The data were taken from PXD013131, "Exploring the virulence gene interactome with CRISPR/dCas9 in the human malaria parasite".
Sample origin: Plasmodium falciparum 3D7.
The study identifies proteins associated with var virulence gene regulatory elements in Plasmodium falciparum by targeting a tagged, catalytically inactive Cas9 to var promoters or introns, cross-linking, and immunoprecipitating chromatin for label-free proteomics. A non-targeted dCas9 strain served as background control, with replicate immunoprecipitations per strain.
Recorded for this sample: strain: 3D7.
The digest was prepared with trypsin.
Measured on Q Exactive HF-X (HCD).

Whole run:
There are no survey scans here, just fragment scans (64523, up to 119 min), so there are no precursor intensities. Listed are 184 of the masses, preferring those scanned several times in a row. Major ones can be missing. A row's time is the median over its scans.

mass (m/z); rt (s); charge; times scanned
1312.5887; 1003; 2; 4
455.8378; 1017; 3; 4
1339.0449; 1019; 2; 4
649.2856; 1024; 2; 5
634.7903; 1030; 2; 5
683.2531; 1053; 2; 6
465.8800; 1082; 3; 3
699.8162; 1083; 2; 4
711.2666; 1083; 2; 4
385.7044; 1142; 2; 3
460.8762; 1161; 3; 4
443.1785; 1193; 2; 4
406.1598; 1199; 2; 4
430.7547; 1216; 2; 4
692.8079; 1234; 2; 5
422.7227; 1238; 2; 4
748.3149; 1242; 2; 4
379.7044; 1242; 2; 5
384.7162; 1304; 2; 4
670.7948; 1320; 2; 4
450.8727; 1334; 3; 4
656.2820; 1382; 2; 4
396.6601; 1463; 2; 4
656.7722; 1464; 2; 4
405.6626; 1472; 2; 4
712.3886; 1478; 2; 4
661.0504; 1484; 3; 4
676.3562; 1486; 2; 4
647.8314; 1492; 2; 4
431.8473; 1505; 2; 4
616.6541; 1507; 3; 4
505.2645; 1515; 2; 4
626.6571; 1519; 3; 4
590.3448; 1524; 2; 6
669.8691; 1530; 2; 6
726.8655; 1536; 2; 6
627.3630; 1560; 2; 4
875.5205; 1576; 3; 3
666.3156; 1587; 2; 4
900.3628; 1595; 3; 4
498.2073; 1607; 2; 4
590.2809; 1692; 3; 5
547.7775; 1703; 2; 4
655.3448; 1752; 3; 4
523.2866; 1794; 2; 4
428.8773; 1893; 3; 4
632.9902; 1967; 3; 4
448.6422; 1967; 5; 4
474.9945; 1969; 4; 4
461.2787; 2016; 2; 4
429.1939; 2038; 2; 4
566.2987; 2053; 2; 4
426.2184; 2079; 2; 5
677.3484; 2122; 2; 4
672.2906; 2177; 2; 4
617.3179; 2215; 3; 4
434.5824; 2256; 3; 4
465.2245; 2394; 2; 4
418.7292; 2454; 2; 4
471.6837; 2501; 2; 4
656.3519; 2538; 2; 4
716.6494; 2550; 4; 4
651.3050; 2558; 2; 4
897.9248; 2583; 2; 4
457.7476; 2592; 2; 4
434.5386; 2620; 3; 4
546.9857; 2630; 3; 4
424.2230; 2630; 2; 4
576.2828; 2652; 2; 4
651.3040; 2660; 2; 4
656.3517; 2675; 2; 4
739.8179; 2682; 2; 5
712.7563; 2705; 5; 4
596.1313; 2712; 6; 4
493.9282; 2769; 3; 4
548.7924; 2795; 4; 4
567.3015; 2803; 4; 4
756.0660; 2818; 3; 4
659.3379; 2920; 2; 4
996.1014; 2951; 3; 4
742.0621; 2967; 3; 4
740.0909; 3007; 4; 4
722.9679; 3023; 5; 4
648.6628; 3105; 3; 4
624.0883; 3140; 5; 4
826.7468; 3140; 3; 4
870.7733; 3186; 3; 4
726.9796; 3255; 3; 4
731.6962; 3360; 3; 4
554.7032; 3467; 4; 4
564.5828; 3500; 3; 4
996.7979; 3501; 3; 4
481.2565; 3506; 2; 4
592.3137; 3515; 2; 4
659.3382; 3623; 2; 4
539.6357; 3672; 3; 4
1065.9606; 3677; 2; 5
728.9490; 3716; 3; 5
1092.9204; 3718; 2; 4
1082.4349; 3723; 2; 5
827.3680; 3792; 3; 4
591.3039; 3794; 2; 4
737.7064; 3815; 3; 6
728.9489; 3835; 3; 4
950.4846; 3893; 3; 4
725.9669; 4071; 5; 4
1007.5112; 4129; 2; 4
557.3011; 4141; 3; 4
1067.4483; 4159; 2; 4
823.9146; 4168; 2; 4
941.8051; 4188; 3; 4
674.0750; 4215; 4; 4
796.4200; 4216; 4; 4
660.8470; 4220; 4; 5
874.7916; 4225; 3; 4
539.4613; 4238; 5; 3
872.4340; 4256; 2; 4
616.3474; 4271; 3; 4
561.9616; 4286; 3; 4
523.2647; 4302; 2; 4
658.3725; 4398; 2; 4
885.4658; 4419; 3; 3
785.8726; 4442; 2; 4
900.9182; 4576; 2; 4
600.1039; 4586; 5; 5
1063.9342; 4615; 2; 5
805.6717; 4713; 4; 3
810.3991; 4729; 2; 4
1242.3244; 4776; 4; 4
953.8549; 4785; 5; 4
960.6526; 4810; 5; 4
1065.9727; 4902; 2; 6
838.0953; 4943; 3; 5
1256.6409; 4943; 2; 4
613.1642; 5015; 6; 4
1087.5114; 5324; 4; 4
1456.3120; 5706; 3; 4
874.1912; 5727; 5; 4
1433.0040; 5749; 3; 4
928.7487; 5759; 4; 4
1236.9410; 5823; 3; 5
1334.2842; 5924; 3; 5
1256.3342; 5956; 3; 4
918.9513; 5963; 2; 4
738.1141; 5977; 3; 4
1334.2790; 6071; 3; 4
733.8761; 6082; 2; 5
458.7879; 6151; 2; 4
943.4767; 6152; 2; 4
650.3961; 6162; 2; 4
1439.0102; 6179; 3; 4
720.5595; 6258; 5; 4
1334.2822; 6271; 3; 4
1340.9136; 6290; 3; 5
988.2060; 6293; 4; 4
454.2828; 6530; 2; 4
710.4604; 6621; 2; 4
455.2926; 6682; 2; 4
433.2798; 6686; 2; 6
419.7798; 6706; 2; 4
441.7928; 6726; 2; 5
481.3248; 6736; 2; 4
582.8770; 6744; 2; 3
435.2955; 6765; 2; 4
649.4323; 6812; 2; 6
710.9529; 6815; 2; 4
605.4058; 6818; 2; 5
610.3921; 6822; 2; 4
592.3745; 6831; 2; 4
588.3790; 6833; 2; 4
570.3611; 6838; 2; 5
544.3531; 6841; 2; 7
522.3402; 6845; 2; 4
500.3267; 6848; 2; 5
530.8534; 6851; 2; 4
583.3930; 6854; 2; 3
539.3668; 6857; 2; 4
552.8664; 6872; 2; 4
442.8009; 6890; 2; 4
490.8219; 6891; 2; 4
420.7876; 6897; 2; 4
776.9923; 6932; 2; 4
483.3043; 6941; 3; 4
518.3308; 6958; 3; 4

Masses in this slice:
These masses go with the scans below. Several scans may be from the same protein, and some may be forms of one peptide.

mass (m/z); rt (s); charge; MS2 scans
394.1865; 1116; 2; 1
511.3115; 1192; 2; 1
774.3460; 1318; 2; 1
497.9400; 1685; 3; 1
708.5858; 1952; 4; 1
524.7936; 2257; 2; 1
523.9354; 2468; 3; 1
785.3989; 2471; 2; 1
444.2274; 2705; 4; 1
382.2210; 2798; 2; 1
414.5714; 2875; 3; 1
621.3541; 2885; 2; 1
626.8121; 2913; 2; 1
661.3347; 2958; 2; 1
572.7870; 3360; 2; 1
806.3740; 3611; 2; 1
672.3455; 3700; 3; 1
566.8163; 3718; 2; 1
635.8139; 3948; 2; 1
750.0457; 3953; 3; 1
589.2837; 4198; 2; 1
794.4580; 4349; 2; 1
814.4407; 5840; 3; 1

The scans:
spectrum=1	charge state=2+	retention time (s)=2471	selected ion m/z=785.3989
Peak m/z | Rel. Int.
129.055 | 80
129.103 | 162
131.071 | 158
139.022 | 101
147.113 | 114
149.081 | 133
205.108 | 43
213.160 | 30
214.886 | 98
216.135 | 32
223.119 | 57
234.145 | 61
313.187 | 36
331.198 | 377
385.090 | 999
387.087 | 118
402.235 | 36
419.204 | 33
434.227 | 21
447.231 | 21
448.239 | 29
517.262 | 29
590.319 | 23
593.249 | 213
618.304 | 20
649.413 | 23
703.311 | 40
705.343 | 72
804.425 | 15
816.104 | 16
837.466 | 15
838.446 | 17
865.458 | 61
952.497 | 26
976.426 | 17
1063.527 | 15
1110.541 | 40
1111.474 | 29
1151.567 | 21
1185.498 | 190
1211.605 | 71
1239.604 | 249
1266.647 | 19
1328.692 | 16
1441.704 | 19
Possible sequences:
1. FRDGYLISTGEPSK, probability 99%
Protein: 40S ribosomal protein S3 (PF3D7_1465900, Q8IKH8)
Fragment assignments: 129.10 -> y1-H2O, 147.11 -> y1, 216.14 -> y2-H2O, 234.15 -> y2, 313.19 -> y3-H2O, 331.20 -> y3, 419.20 -> b3, 517.26 -> y5, 618.30 -> y6, 705.34 -> y7, 837.47 -> a7, 865.46 -> b7, 952.50 -> b8, 1211.61 -> a11, 1239.60 -> b11

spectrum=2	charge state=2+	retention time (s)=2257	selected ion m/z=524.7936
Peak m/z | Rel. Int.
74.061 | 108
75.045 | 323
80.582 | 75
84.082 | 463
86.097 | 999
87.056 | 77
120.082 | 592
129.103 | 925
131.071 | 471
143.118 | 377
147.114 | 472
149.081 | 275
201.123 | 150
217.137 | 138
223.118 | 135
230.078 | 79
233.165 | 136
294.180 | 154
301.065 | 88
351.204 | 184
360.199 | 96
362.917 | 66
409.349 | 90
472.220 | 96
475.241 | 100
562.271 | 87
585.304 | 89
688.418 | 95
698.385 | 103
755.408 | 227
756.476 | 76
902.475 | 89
Possible sequences:
1. ERADIIGFK, probability 99%
Protein: 40S ribosomal protein S29, putative (PF3D7_0705700, C0H4K8)
Fragment assignments: 84.08 -> immonium K-NH3, 86.10 -> immonium L/I, 120.08 -> immonium F, 129.10 -> y1-H2O, 147.11 -> y1, 294.18 -> y2, 351.20 -> y3, 472.22 -> b4, 585.30 -> b5, 698.39 -> b6, 755.41 -> b7, 902.48 -> b8

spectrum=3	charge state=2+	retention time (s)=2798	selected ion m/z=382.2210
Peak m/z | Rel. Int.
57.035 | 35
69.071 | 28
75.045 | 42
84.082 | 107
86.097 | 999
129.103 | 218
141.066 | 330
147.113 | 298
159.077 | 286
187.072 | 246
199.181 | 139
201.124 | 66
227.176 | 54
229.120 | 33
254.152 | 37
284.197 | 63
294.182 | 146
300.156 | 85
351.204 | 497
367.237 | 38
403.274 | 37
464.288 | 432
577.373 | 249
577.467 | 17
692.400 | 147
Against scan 2, this peptide measures about 285.15 Da lighter. Shared peaks include that scan's y1, y2 and y3. Shifted by that mass: that scan's b4 to 187.07 (b2 here), b5 to 300.16 (b3 here).
Possible sequences:
1. ADIIGFK, probability 99%
Protein: 40S ribosomal protein S29, putative (PF3D7_0705700, C0H4K8)
Fragment assignments: 84.08 -> immonium K-NH3, 86.10 -> immonium L/I, 129.10 -> y1-H2O, 147.11 -> y1, 159.08 -> a2, 187.07 -> b2, 199.18 -> int. II-CO, 201.12 -> int. DI-CO, 227.18 -> int. II, 229.12 -> int. DI, 284.20 -> int. IIG, 294.18 -> y2, 300.16 -> b3, 351.20 -> y3, 464.29 -> y4, 577.37 -> y5, 692.40 -> y6

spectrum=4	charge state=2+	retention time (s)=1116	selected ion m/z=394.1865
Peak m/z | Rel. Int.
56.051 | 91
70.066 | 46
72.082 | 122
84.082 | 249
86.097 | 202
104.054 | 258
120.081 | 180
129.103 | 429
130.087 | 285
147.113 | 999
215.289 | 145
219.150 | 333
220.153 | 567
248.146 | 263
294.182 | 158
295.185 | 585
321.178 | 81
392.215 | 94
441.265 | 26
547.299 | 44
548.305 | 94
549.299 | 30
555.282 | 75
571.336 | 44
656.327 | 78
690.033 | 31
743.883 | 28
Possible sequences:
1. MTYASSK, probability 99%
Protein: Cofilin/actin-depolymerizing factor homolog 1 (PFE0165w, Q8I467)
Fragment assignments: 84.08 -> immonium K-NH3, 104.05 -> immonium M, 129.10 -> y1-H2O, 130.09 -> y1-NH3, 147.11 -> y1, 321.18 -> y3, 392.22 -> y4, 555.28 -> y5, 656.33 -> y6

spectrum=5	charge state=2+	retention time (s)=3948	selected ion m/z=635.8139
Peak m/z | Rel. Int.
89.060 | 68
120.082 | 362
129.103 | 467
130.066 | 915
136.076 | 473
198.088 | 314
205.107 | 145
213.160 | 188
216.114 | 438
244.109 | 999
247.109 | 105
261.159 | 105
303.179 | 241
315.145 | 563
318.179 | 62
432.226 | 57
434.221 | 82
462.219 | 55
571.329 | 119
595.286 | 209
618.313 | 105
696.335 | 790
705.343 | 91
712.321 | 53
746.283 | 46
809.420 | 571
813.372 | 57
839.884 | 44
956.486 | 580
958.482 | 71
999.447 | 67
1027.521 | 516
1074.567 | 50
Possible sequences:
1. GWAFITYEQR, probability 99%
Protein: RNA-binding protein, putative (PF3D7_0823200, Q8IB66)
Fragment assignments: 120.08 -> immonium F, 136.08 -> immonium Y, 216.11 -> a2, 244.11 -> b2, 261.16 -> int. FI, 303.18 -> y2, 315.15 -> b3, 432.23 -> y3, 434.22 -> a4, 462.22 -> b4, 595.29 -> y4, 696.34 -> y5, 809.42 -> y6, 956.49 -> y7, 1027.52 -> y8

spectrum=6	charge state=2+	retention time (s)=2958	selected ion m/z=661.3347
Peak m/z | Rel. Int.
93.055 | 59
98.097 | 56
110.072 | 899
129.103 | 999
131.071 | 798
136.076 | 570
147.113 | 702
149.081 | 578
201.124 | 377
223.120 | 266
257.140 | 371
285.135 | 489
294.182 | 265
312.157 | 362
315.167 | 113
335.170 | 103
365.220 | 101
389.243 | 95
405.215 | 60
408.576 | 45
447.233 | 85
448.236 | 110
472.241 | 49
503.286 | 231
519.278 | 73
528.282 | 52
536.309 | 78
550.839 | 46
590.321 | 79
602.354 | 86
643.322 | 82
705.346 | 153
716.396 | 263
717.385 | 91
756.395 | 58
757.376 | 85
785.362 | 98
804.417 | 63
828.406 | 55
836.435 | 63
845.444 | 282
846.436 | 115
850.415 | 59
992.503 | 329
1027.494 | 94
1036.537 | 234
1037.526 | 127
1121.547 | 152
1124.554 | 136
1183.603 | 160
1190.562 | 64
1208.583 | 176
Possible sequences:
1. LSEFENVNIEK, probability 99%
Protein: UVB-resistance protein UVR8 homologue (PF3D7_1137400, Q8IHZ1)
Fragment assignments: 129.10 -> y1-H2O, 147.11 -> y1, 201.12 -> b2, 312.16 -> b3-H2O, 389.24 -> y3, 503.29 -> y4, 602.35 -> y5, 716.40 -> y6, 828.41 -> y7-NH3, 845.44 -> y7, 992.50 -> y8, 1121.55 -> y9, 1190.56 -> y10-H2O, 1208.58 -> y10

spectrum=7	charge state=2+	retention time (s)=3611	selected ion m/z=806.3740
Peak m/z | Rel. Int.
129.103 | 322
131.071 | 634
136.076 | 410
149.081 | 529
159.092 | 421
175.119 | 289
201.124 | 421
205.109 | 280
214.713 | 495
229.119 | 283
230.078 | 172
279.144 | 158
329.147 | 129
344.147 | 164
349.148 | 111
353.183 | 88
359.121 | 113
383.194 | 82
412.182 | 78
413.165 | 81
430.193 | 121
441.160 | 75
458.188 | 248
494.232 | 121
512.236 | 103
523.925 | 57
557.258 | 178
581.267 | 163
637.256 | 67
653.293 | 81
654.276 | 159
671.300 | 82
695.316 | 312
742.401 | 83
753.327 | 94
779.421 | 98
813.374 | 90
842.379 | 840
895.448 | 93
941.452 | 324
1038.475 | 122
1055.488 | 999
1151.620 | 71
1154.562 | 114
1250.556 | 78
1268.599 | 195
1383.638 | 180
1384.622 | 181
Possible sequences:
1. VEDNVNVFNSGFDR, probability 99%
Protein: Uncharacterized protein MAL13P1.336 (MAL13P1.336, Q8ID39)
Fragment assignments: 175.12 -> y1, 201.12 -> a2, 229.12 -> b2, 230.08 -> int. DN, 329.15 -> int. DNV, 344.15 -> b3, 349.15 -> int. FNS, 359.12 -> int. EDN, 430.19 -> a4, 441.16 -> b4-NH3, 458.19 -> b4, 494.23 -> y4, 557.26 -> b5, 581.27 -> y5, 653.29 -> b6-H2O, 654.28 -> b6-NH3, 671.30 -> b6, 695.32 -> y6, 842.38 -> y7, 941.45 -> y8, 1038.48 -> y9-NH3, 1055.49 -> y9, 1154.56 -> y10, 1268.60 -> y11, 1383.64 -> y12

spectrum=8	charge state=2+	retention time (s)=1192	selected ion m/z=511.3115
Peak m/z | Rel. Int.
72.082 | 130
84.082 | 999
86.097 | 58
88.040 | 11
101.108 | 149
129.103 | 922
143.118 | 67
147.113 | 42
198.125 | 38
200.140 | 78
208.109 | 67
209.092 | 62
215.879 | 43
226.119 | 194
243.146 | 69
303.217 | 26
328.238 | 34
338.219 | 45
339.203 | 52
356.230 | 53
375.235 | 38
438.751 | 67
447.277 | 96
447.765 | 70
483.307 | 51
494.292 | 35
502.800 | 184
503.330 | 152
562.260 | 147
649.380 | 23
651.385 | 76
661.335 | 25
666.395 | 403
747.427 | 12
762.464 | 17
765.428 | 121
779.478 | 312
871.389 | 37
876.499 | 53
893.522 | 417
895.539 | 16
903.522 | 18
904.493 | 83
Possible sequences:
1. KNIYSIRK, probability 99%
Protein: Immunoglobulin G-binding protein A (spa, P38507, Staphylococcus aureus), a common contaminant
Fragment assignments: 84.08 -> immonium K-NH3, 86.10 -> immonium L/I, 101.11 -> a1, 129.10 -> y1-H2O, 147.11 -> y1, 226.12 -> b2-NH3, 243.15 -> b2, 303.22 -> y2, 328.24 -> a3, 338.22 -> b3-H2O, 339.20 -> b3-NH3, 356.23 -> b3, 438.75 -> y7-NH3^2, 502.80 -> parent-NH3^2, 503.33 -> y4, 666.40 -> y5, 779.48 -> y6, 876.50 -> y7-NH3, 893.52 -> y7

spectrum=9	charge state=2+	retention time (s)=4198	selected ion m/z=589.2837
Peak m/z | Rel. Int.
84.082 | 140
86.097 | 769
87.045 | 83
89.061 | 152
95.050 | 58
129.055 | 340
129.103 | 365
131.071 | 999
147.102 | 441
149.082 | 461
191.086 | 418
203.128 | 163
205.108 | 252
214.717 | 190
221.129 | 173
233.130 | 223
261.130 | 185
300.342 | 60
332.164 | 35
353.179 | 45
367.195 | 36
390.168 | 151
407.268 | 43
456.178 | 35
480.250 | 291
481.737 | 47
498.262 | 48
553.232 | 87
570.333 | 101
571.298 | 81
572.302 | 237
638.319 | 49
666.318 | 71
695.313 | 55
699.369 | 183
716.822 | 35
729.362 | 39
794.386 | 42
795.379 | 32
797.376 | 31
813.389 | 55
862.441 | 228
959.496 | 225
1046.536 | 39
Possible sequences:
1. MSPYEYLFK, probability 99%
Protein: Ras-related protein Rab-2 (PF3D7_1231100, Q8I5A9)
Fragment assignments: 84.08 -> immonium K-NH3, 86.10 -> immonium L/I, 129.10 -> y1-H2O, 191.09 -> a2, 390.17 -> int. PYE, 407.27 -> y3, 456.18 -> int. YEY, 480.25 -> y7^2, 553.23 -> int. PYEY, 570.33 -> y4, 666.32 -> int. PYEYL, 699.37 -> y5, 813.39 -> int. PYEYLF, 862.44 -> y6, 959.50 -> y7, 1046.54 -> y8

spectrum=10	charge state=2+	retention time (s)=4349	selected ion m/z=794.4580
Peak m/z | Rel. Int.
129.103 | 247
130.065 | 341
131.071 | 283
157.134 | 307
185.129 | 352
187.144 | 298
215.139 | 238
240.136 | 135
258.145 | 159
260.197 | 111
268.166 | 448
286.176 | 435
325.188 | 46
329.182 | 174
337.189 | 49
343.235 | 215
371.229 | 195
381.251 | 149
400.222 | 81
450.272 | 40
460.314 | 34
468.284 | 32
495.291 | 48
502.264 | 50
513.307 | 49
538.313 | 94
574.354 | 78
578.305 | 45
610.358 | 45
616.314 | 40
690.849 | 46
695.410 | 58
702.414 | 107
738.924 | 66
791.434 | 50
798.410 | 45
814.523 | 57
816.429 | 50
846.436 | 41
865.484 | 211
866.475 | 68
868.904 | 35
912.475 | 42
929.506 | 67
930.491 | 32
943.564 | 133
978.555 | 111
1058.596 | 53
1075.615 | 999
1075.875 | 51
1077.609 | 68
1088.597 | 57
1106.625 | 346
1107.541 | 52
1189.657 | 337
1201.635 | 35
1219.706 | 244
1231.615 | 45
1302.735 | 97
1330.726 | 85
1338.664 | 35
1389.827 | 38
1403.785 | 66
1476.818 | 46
Possible sequences:
1. AITLNPLYQNSLIK, probability 99%
Protein: UVB-resistance protein UVR8 homologue (PF3D7_1137400, Q8IHZ1)
Fragment assignments: 129.10 -> y1-H2O, 157.13 -> a2, 185.13 -> b2, 187.14 -> int. IT-CO, 215.14 -> int. IT, 260.20 -> y2, 268.17 -> b3-H2O, 286.18 -> b3, 325.19 -> int. LNP, 329.18 -> int. TLN, 381.25 -> b4-H2O, 460.31 -> y4, 495.29 -> b5-H2O, 502.26 -> int. PLYQ, 513.31 -> b5, 538.31 -> y9^2, 574.35 -> y5, 610.36 -> b6, 702.41 -> y6, 865.48 -> y7, 978.56 -> y8, 1058.60 -> y9-NH3, 1075.62 -> y9, 1189.66 -> y10, 1302.74 -> y11, 1403.79 -> y12

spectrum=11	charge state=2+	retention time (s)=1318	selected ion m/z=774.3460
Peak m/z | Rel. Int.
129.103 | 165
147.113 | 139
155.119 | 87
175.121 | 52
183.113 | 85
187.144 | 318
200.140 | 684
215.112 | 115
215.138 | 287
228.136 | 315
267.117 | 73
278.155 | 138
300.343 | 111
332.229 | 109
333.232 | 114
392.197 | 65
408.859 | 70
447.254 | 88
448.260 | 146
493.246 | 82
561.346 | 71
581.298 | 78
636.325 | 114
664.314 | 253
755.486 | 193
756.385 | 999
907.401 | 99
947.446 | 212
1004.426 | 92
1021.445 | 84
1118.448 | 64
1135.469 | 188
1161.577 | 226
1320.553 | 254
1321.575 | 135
Possible sequences:
1. NLGQNNNEGNTNMK, probability 99%
Protein: Uncharacterized protein MAL13P1.336 (MAL13P1.336, Q8ID39)
Fragment assignments: 129.10 -> y1-H2O, 147.11 -> y1, 200.14 -> a2, 228.14 -> b2, 278.16 -> y2, 392.20 -> y3, 493.25 -> y4, 664.31 -> y6, 907.40 -> y8, 1004.43 -> y9-NH3, 1021.45 -> y9, 1118.45 -> y10-NH3, 1135.47 -> y10, 1320.55 -> y12

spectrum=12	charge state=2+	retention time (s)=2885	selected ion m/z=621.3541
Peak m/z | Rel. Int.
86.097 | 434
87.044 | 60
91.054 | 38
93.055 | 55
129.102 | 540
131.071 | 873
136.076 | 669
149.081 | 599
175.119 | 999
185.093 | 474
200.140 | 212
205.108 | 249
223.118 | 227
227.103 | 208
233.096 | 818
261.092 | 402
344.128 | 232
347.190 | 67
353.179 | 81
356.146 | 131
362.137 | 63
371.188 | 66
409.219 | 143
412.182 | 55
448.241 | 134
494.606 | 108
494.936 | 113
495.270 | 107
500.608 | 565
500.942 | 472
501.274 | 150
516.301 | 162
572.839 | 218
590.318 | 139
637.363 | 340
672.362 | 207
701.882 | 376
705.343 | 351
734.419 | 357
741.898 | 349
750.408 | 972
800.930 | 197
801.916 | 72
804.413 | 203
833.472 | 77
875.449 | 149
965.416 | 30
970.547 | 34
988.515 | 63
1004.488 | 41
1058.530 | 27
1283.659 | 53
Possible sequences:
1. ASLHVPSVLYR, probability 98%
Protein: High molecular weight rhoptry protein 3 (RhopH3, Q8I395)
Fragment assignments: 86.10 -> immonium L/I, 136.08 -> immonium Y, 175.12 -> y1, 409.22 -> b4, 637.36 -> y5, 734.42 -> y6, 970.55 -> y8

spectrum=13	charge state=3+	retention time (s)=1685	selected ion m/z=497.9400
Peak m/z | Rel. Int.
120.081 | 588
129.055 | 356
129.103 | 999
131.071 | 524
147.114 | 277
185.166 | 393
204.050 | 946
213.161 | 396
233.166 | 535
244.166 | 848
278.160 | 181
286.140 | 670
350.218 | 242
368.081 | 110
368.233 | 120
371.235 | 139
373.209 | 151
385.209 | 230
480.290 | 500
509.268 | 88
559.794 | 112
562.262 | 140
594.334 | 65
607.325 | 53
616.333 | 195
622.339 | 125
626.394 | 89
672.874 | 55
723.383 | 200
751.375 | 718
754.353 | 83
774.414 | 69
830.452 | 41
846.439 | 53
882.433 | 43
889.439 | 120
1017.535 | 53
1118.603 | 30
Possible sequences:
1. FILTKDDASKPEK, probability 98%
Protein: High molecular weight rhoptry protein 3 (RhopH3, Q8I395)
Fragment assignments: 120.08 -> immonium F, 129.10 -> y1-H2O, 147.11 -> y1, 233.17 -> a2, 373.21 -> y3, 509.27 -> y9^2, 559.79 -> y10^2, 607.33 -> y11-H2O^2, 616.33 -> y11^2, 672.87 -> y12^2, 774.41 -> y7, 889.44 -> y8, 1017.54 -> y9

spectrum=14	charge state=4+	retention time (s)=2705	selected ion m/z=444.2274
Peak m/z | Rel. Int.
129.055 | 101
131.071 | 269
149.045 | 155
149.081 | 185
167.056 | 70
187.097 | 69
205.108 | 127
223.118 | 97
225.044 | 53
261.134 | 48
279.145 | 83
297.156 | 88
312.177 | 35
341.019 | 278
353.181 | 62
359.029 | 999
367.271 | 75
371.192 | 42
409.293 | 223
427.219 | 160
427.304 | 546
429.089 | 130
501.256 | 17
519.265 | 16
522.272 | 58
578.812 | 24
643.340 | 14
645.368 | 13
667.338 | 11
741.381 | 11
Possible sequences:
1. STNSVELFAERVEHR, probability 90%
Protein: 40S ribosomal protein S3 (PF3D7_1465900, Q8IKH8)
Fragment assignments: 312.18 -> y2, 522.27 -> y8^2, 578.81 -> y9^2, 643.34 -> y10^2, 667.34 -> b12^2

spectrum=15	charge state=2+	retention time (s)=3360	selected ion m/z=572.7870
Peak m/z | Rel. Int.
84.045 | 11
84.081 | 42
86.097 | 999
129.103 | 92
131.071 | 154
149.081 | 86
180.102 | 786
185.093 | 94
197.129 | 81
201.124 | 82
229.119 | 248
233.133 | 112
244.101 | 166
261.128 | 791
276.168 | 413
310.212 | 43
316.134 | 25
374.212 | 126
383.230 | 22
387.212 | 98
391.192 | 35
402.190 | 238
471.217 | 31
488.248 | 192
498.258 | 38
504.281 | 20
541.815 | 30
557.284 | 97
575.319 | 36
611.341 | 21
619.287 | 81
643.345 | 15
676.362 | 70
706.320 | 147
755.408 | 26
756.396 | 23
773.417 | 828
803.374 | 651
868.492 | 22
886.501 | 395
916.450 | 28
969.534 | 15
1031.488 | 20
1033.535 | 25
Possible sequences:
1. LDIPSMPESR, probability 99%
Protein: Ras-related protein Rab-2 (PF3D7_1231100, Q8I5A9)
Fragment assignments: 84.05 -> immonium E-H2O, 86.10 -> immonium L/I, 201.12 -> a2, 229.12 -> b2, 316.13 -> int. PSM, 391.19 -> y3, 402.19 -> y7^2, 471.22 -> y4-NH3, 488.25 -> y4, 619.29 -> y5, 706.32 -> y6, 803.37 -> y7, 916.45 -> y8, 1031.49 -> y9

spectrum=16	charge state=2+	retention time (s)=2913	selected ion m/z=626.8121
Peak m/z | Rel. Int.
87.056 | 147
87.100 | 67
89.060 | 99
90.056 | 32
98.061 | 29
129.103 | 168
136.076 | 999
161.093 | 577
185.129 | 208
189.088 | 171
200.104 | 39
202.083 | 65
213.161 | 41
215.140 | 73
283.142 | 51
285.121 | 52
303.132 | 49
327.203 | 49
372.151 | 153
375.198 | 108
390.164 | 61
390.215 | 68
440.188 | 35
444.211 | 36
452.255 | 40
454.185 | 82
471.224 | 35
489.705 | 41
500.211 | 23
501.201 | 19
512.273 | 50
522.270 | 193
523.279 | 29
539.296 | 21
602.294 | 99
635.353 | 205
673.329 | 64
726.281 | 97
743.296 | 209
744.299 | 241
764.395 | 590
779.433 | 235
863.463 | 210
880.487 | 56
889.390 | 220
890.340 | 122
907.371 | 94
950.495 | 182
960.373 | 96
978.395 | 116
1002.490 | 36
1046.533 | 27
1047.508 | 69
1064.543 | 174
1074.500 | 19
Possible sequences:
1. STNSVELFAER, probability 99%
Protein: 40S ribosomal protein S3 (PF3D7_1465900, Q8IKH8)
Fragment assignments: 87.06 -> immonium N, 161.09 -> a2, 189.09 -> b2, 202.08 -> int. NS, 285.12 -> b3-H2O, 303.13 -> b3, 372.15 -> b4-H2O, 375.20 -> y3, 390.16 -> b4, 471.22 -> b5-H2O, 522.27 -> y4, 635.35 -> y5, 764.40 -> y6, 863.46 -> y7, 950.50 -> y8, 1046.53 -> y9-H2O, 1047.51 -> y9-NH3, 1064.54 -> y9

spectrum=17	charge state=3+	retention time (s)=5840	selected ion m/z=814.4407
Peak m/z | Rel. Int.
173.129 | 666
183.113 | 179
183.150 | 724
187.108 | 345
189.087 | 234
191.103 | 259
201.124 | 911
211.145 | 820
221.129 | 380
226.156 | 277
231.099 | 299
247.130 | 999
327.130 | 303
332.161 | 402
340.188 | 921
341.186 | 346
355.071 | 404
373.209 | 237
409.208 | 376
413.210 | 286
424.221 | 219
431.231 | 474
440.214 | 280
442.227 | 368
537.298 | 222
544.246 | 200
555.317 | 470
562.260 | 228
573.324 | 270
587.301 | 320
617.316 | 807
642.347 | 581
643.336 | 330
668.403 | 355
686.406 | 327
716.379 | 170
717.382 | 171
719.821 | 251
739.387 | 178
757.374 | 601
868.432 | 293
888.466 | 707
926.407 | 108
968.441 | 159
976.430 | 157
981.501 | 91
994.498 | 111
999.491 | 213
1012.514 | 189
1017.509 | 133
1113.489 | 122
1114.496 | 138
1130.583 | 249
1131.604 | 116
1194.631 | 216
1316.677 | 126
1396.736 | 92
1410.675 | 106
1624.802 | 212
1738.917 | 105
Possible sequences:
1. TGLTSILPDNISVLEPKTDTVDL, probability 90%
Protein: 40S ribosomal protein S3 (PF3D7_1465900, Q8IKH8)
Fragment assignments: 247.13 -> y2, 327.13 -> int. PDN, 340.19 -> int. LEP, 373.21 -> b4, 440.21 -> int. LPDN, 442.23 -> b5-H2O, 555.32 -> b6-H2O, 573.32 -> b6, 642.35 -> int. PKTDTV, 668.40 -> b7-H2O, 686.41 -> b7, 888.47 -> y8, 999.49 -> y9-H2O, 1012.51 -> b10, 1017.51 -> y9, 1130.58 -> y10, 1194.63 -> b12-H2O, 1316.68 -> y12

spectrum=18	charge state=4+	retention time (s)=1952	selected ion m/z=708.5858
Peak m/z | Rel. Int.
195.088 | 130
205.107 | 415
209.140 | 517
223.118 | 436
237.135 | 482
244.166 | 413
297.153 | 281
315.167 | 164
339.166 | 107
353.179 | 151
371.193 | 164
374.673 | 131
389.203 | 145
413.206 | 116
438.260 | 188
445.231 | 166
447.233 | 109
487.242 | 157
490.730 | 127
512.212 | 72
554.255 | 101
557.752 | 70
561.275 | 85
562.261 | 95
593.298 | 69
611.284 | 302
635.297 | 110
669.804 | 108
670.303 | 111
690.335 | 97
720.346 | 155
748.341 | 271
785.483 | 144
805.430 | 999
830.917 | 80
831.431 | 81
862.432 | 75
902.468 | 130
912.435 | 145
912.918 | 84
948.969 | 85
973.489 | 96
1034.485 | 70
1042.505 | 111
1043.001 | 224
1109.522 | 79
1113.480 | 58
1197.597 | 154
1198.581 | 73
Possible sequences:
1. HVTTDGHPYYYNSVTGHSQWEKPK, probability 90%
Protein: RNA-binding protein, putative (PF3D7_0823200, Q8IB66)
Fragment assignments: 209.14 -> a2, 237.14 -> b2, 244.17 -> y2, 374.67 -> b7^2, 554.26 -> b5, 611.28 -> b6, 720.35 -> a7, 748.34 -> b7, 830.92 -> y14^2, 902.47 -> y7, 912.44 -> y15^2, 1042.51 -> y17^2, 1043.00 -> y17^2 M+1, 1197.60 -> y10

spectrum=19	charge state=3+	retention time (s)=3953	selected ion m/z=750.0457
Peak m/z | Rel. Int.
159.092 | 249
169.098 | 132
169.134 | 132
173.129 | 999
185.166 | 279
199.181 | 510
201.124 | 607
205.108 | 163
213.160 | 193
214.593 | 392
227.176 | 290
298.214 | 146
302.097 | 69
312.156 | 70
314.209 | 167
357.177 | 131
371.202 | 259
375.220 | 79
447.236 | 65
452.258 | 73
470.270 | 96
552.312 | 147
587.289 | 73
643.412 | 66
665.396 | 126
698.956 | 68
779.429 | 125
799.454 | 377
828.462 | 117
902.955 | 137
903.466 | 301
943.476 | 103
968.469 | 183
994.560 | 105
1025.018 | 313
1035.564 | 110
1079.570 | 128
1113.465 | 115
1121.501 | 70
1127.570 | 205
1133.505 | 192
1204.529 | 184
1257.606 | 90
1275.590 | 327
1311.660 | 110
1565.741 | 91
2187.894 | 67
Possible sequences:
1. IDQIYKTEEPSDYLYLTR isolated at M+1, probability 90%
Protein: Uncharacterized protein (PF3D7_0810700, A0A143ZWS9)
Fragment assignments: 201.12 -> a2, 357.18 -> b3, 452.26 -> b4-H2O, 552.31 -> y4, 665.40 -> y5, 828.46 -> y6, 943.48 -> y7, 1127.57 -> y9

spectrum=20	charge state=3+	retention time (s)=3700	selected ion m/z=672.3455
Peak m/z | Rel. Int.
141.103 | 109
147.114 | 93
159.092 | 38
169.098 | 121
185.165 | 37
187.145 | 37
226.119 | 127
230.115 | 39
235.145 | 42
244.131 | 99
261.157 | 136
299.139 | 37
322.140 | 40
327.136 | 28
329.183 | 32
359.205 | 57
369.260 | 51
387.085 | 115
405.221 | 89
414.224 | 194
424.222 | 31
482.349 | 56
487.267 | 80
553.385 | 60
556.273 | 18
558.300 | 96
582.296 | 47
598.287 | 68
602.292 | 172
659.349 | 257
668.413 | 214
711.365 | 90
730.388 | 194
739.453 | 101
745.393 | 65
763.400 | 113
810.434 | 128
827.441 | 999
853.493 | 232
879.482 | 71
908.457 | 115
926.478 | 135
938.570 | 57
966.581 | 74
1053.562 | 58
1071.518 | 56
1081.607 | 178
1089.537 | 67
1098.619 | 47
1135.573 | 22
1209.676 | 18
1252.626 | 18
Possible sequences:
1. YGTITQVYYVPATAQSPR, probability 99%
Protein: RNA-binding protein, putative (PF3D7_0823200, Q8IB66)
Fragment assignments: 141.10 -> int. PA-CO, 169.10 -> int. PA, 230.12 -> int. TQ, 244.13 -> y4^2, 299.14 -> int. YY-CO, 322.14 -> b3, 327.14 -> int. YY, 329.18 -> int. TQV, 359.21 -> y3, 405.22 -> y8-H2O^2, 414.22 -> y8^2, 487.27 -> y4, 556.27 -> int. PATAQS, 558.30 -> y5, 659.35 -> y6, 730.39 -> y7, 745.39 -> b7-H2O, 763.40 -> b7, 827.44 -> y8, 908.46 -> b8-H2O, 926.48 -> b8, 1071.52 -> b9-H2O, 1089.54 -> b9, 1252.63 -> y11

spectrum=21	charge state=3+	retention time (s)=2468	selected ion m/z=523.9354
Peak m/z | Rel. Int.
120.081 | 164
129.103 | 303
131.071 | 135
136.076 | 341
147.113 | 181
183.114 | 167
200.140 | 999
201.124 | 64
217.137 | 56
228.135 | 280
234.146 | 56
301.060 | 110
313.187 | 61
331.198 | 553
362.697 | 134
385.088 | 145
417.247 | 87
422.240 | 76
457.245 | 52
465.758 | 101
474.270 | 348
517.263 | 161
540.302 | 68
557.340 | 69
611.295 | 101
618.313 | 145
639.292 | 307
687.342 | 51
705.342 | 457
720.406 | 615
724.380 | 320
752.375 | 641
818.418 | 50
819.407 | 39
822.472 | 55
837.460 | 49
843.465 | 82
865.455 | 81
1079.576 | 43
Same neutral mass as scan 1, in a different charge state and at about the same time. Recurring here: that scan's b7, y1, y2, y3, y5, y6 and y7.
Possible sequences:
1. FRDGYLISTGEPSK, probability 99%
Protein: 40S ribosomal protein S3 (PF3D7_1465900, Q8IKH8)
Fragment assignments: 120.08 -> immonium F, 129.10 -> y1-H2O, 136.08 -> immonium Y, 147.11 -> y1, 183.11 -> int. IS-H2O, 201.12 -> int. IS, 234.15 -> y2, 313.19 -> y3-H2O, 331.20 -> y3, 517.26 -> y5, 611.30 -> b11-H2O^2, 618.31 -> y6, 639.29 -> b5, 705.34 -> y7, 724.38 -> a6, 752.38 -> b6, 818.42 -> y8, 837.46 -> a7, 865.46 -> b7

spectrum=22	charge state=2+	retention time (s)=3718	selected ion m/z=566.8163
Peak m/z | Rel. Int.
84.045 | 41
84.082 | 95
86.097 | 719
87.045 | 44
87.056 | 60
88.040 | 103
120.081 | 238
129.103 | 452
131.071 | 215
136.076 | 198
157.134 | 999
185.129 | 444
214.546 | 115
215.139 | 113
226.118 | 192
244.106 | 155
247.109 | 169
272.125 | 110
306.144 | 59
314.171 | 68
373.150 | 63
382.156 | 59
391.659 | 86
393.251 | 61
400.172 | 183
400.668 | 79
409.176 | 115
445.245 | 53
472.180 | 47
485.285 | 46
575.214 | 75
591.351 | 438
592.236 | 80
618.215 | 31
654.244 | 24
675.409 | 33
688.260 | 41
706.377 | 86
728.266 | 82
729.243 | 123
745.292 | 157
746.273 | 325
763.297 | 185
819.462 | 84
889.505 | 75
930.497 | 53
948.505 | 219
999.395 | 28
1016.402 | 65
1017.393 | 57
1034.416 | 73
Possible sequences:
1. AIELDPTFVK, probability 99%
Protein: Hsp70-Hsp90 organising protein (HOP, Q8ILC1)
Fragment assignments: 84.05 -> immonium E-H2O, 84.08 -> immonium K-NH3, 86.10 -> immonium L/I, 88.04 -> immonium D, 120.08 -> immonium F, 129.10 -> y1-H2O, 157.13 -> a2, 185.13 -> b2, 314.17 -> b3, 393.25 -> y3, 445.25 -> int. PTFV, 591.35 -> y5, 706.38 -> y6, 819.46 -> y7, 930.50 -> y8-H2O, 948.51 -> y8

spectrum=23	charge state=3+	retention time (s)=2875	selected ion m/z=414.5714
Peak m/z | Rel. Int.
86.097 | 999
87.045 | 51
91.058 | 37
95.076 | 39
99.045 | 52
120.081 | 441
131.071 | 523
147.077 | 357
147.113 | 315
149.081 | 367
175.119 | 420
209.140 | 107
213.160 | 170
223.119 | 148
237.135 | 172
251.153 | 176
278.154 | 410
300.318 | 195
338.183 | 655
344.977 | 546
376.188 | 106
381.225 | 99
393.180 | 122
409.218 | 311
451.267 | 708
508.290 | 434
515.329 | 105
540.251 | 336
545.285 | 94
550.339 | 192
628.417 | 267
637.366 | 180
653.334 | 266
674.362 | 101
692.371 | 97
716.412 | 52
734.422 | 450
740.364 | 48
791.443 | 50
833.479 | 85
The same neutral mass as scan 12, in a different charge state and at about the same time. Recurring here: that scan's b4, y1, y5 and y6.
Possible sequences:
1. ASLHVPSVLYR, probability 99%
Protein: High molecular weight rhoptry protein 3 (RhopH3, Q8I395)
Fragment assignments: 86.10 -> immonium L/I, 175.12 -> y1, 209.14 -> int. HV-CO, 213.16 -> int. VL, 237.14 -> int. HV, 251.15 -> int. LH, 338.18 -> y2, 381.23 -> a4, 409.22 -> b4, 451.27 -> y3, 508.29 -> b5, 550.34 -> y4, 637.37 -> y5, 674.36 -> b7-H2O, 692.37 -> b7, 716.41 -> y6-H2O, 734.42 -> y6, 791.44 -> b8, 833.48 -> y7
Looks chimeric with: SSIFDMK, 2+, precursor 414.20. Ions: 147.11 -> y1, 278.15 -> y2, 393.18 -> y3, 540.25 -> y4, 653.33 -> y5, 740.36 -> y6

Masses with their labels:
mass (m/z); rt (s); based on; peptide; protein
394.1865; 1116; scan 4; MTYASSK; PFE0165w
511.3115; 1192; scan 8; KNIYSIRK; spa of Staphylococcus aureus, a contaminant
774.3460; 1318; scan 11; NLGQNNNEGNTNMK; MAL13P1.336
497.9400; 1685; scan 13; FILTKDDASKPEK; RhopH3
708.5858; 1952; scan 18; HVTTDGHPYYYNSVTGHSQWEKPK; RNA-binding protein, putative (Q8IB66)
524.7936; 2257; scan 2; ERADIIGFK; 40S ribosomal protein S29, putative (C0H4K8)
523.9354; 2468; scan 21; FRDGYLISTGEPSK; 40S ribosomal protein S3 (Q8IKH8)
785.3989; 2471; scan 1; FRDGYLISTGEPSK; 40S ribosomal protein S3 (Q8IKH8)
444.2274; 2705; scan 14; STNSVELFAERVEHR; 40S ribosomal protein S3 (Q8IKH8)
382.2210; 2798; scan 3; ADIIGFK; 40S ribosomal protein S29, putative (C0H4K8)
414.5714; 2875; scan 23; ASLHVPSVLYR; RhopH3
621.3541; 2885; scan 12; ASLHVPSVLYR; RhopH3
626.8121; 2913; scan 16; STNSVELFAER; 40S ribosomal protein S3 (Q8IKH8)
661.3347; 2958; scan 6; LSEFENVNIEK; UVB-resistance protein UVR8 homologue (Q8IHZ1)
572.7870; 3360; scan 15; LDIPSMPESR; Ras-related protein Rab-2 (Q8I5A9)
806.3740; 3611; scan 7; VEDNVNVFNSGFDR; MAL13P1.336
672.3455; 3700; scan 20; YGTITQVYYVPATAQSPR; RNA-binding protein, putative (Q8IB66)
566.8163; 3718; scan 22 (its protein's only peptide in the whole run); AIELDPTFVK; HOP (rests on one peptide)
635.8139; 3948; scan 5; GWAFITYEQR; RNA-binding protein, putative (Q8IB66)
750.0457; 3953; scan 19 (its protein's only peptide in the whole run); IDQIYKTEEPSDYLYLTR isolated at M+1; Uncharacterized protein (A0A143ZWS9) (rests on one peptide)
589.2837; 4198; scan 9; MSPYEYLFK; Ras-related protein Rab-2 (Q8I5A9)
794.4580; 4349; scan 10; AITLNPLYQNSLIK; UVB-resistance protein UVR8 homologue (Q8IHZ1)
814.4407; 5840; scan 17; TGLTSILPDNISVLEPKTDTVDL; 40S ribosomal protein S3 (Q8IKH8)

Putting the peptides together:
- Scans 1, 14, 16, 17 and 21: 4 peptides of 40S ribosomal protein S3 (PF3D7_1465900, Q8IKH8). These scans cover residues 81-95, 153-166 and 199-221 of its 221 residues.
- Scans 2 and 3: 2 peptides of 40S ribosomal protein S29, putative (PF3D7_0705700, C0H4K8). These scans cover residues 43-51 of its 54 residues.
- Scans 5, 18 and 20: 3 peptides of RNA-binding protein, putative (PF3D7_0823200, Q8IB66). These scans cover residues 30-57 and 106-129 of its 286 residues.
- Scans 6 and 10: 2 peptides of UVB-resistance protein UVR8 homologue (PF3D7_1137400, Q8IHZ1). These scans cover residues 66-76 and 335-348 of its 425 residues.
- Scans 7 and 11: 2 peptides of Uncharacterized protein MAL13P1.336 (MAL13P1.336, Q8ID39). These scans cover residues 140-153 and 463-476 of its 685 residues.
- Scans 9 and 15: 2 peptides of Ras-related protein Rab-2 (PF3D7_1231100, Q8I5A9). These scans cover residues 1-9 and 198-207 of its 213 residues.
- Scans 12, 13 and 23: 2 peptides of High molecular weight rhoptry protein 3 (RhopH3, Q8I395). These scans cover residues 452-464 and 539-549 of its 897 residues.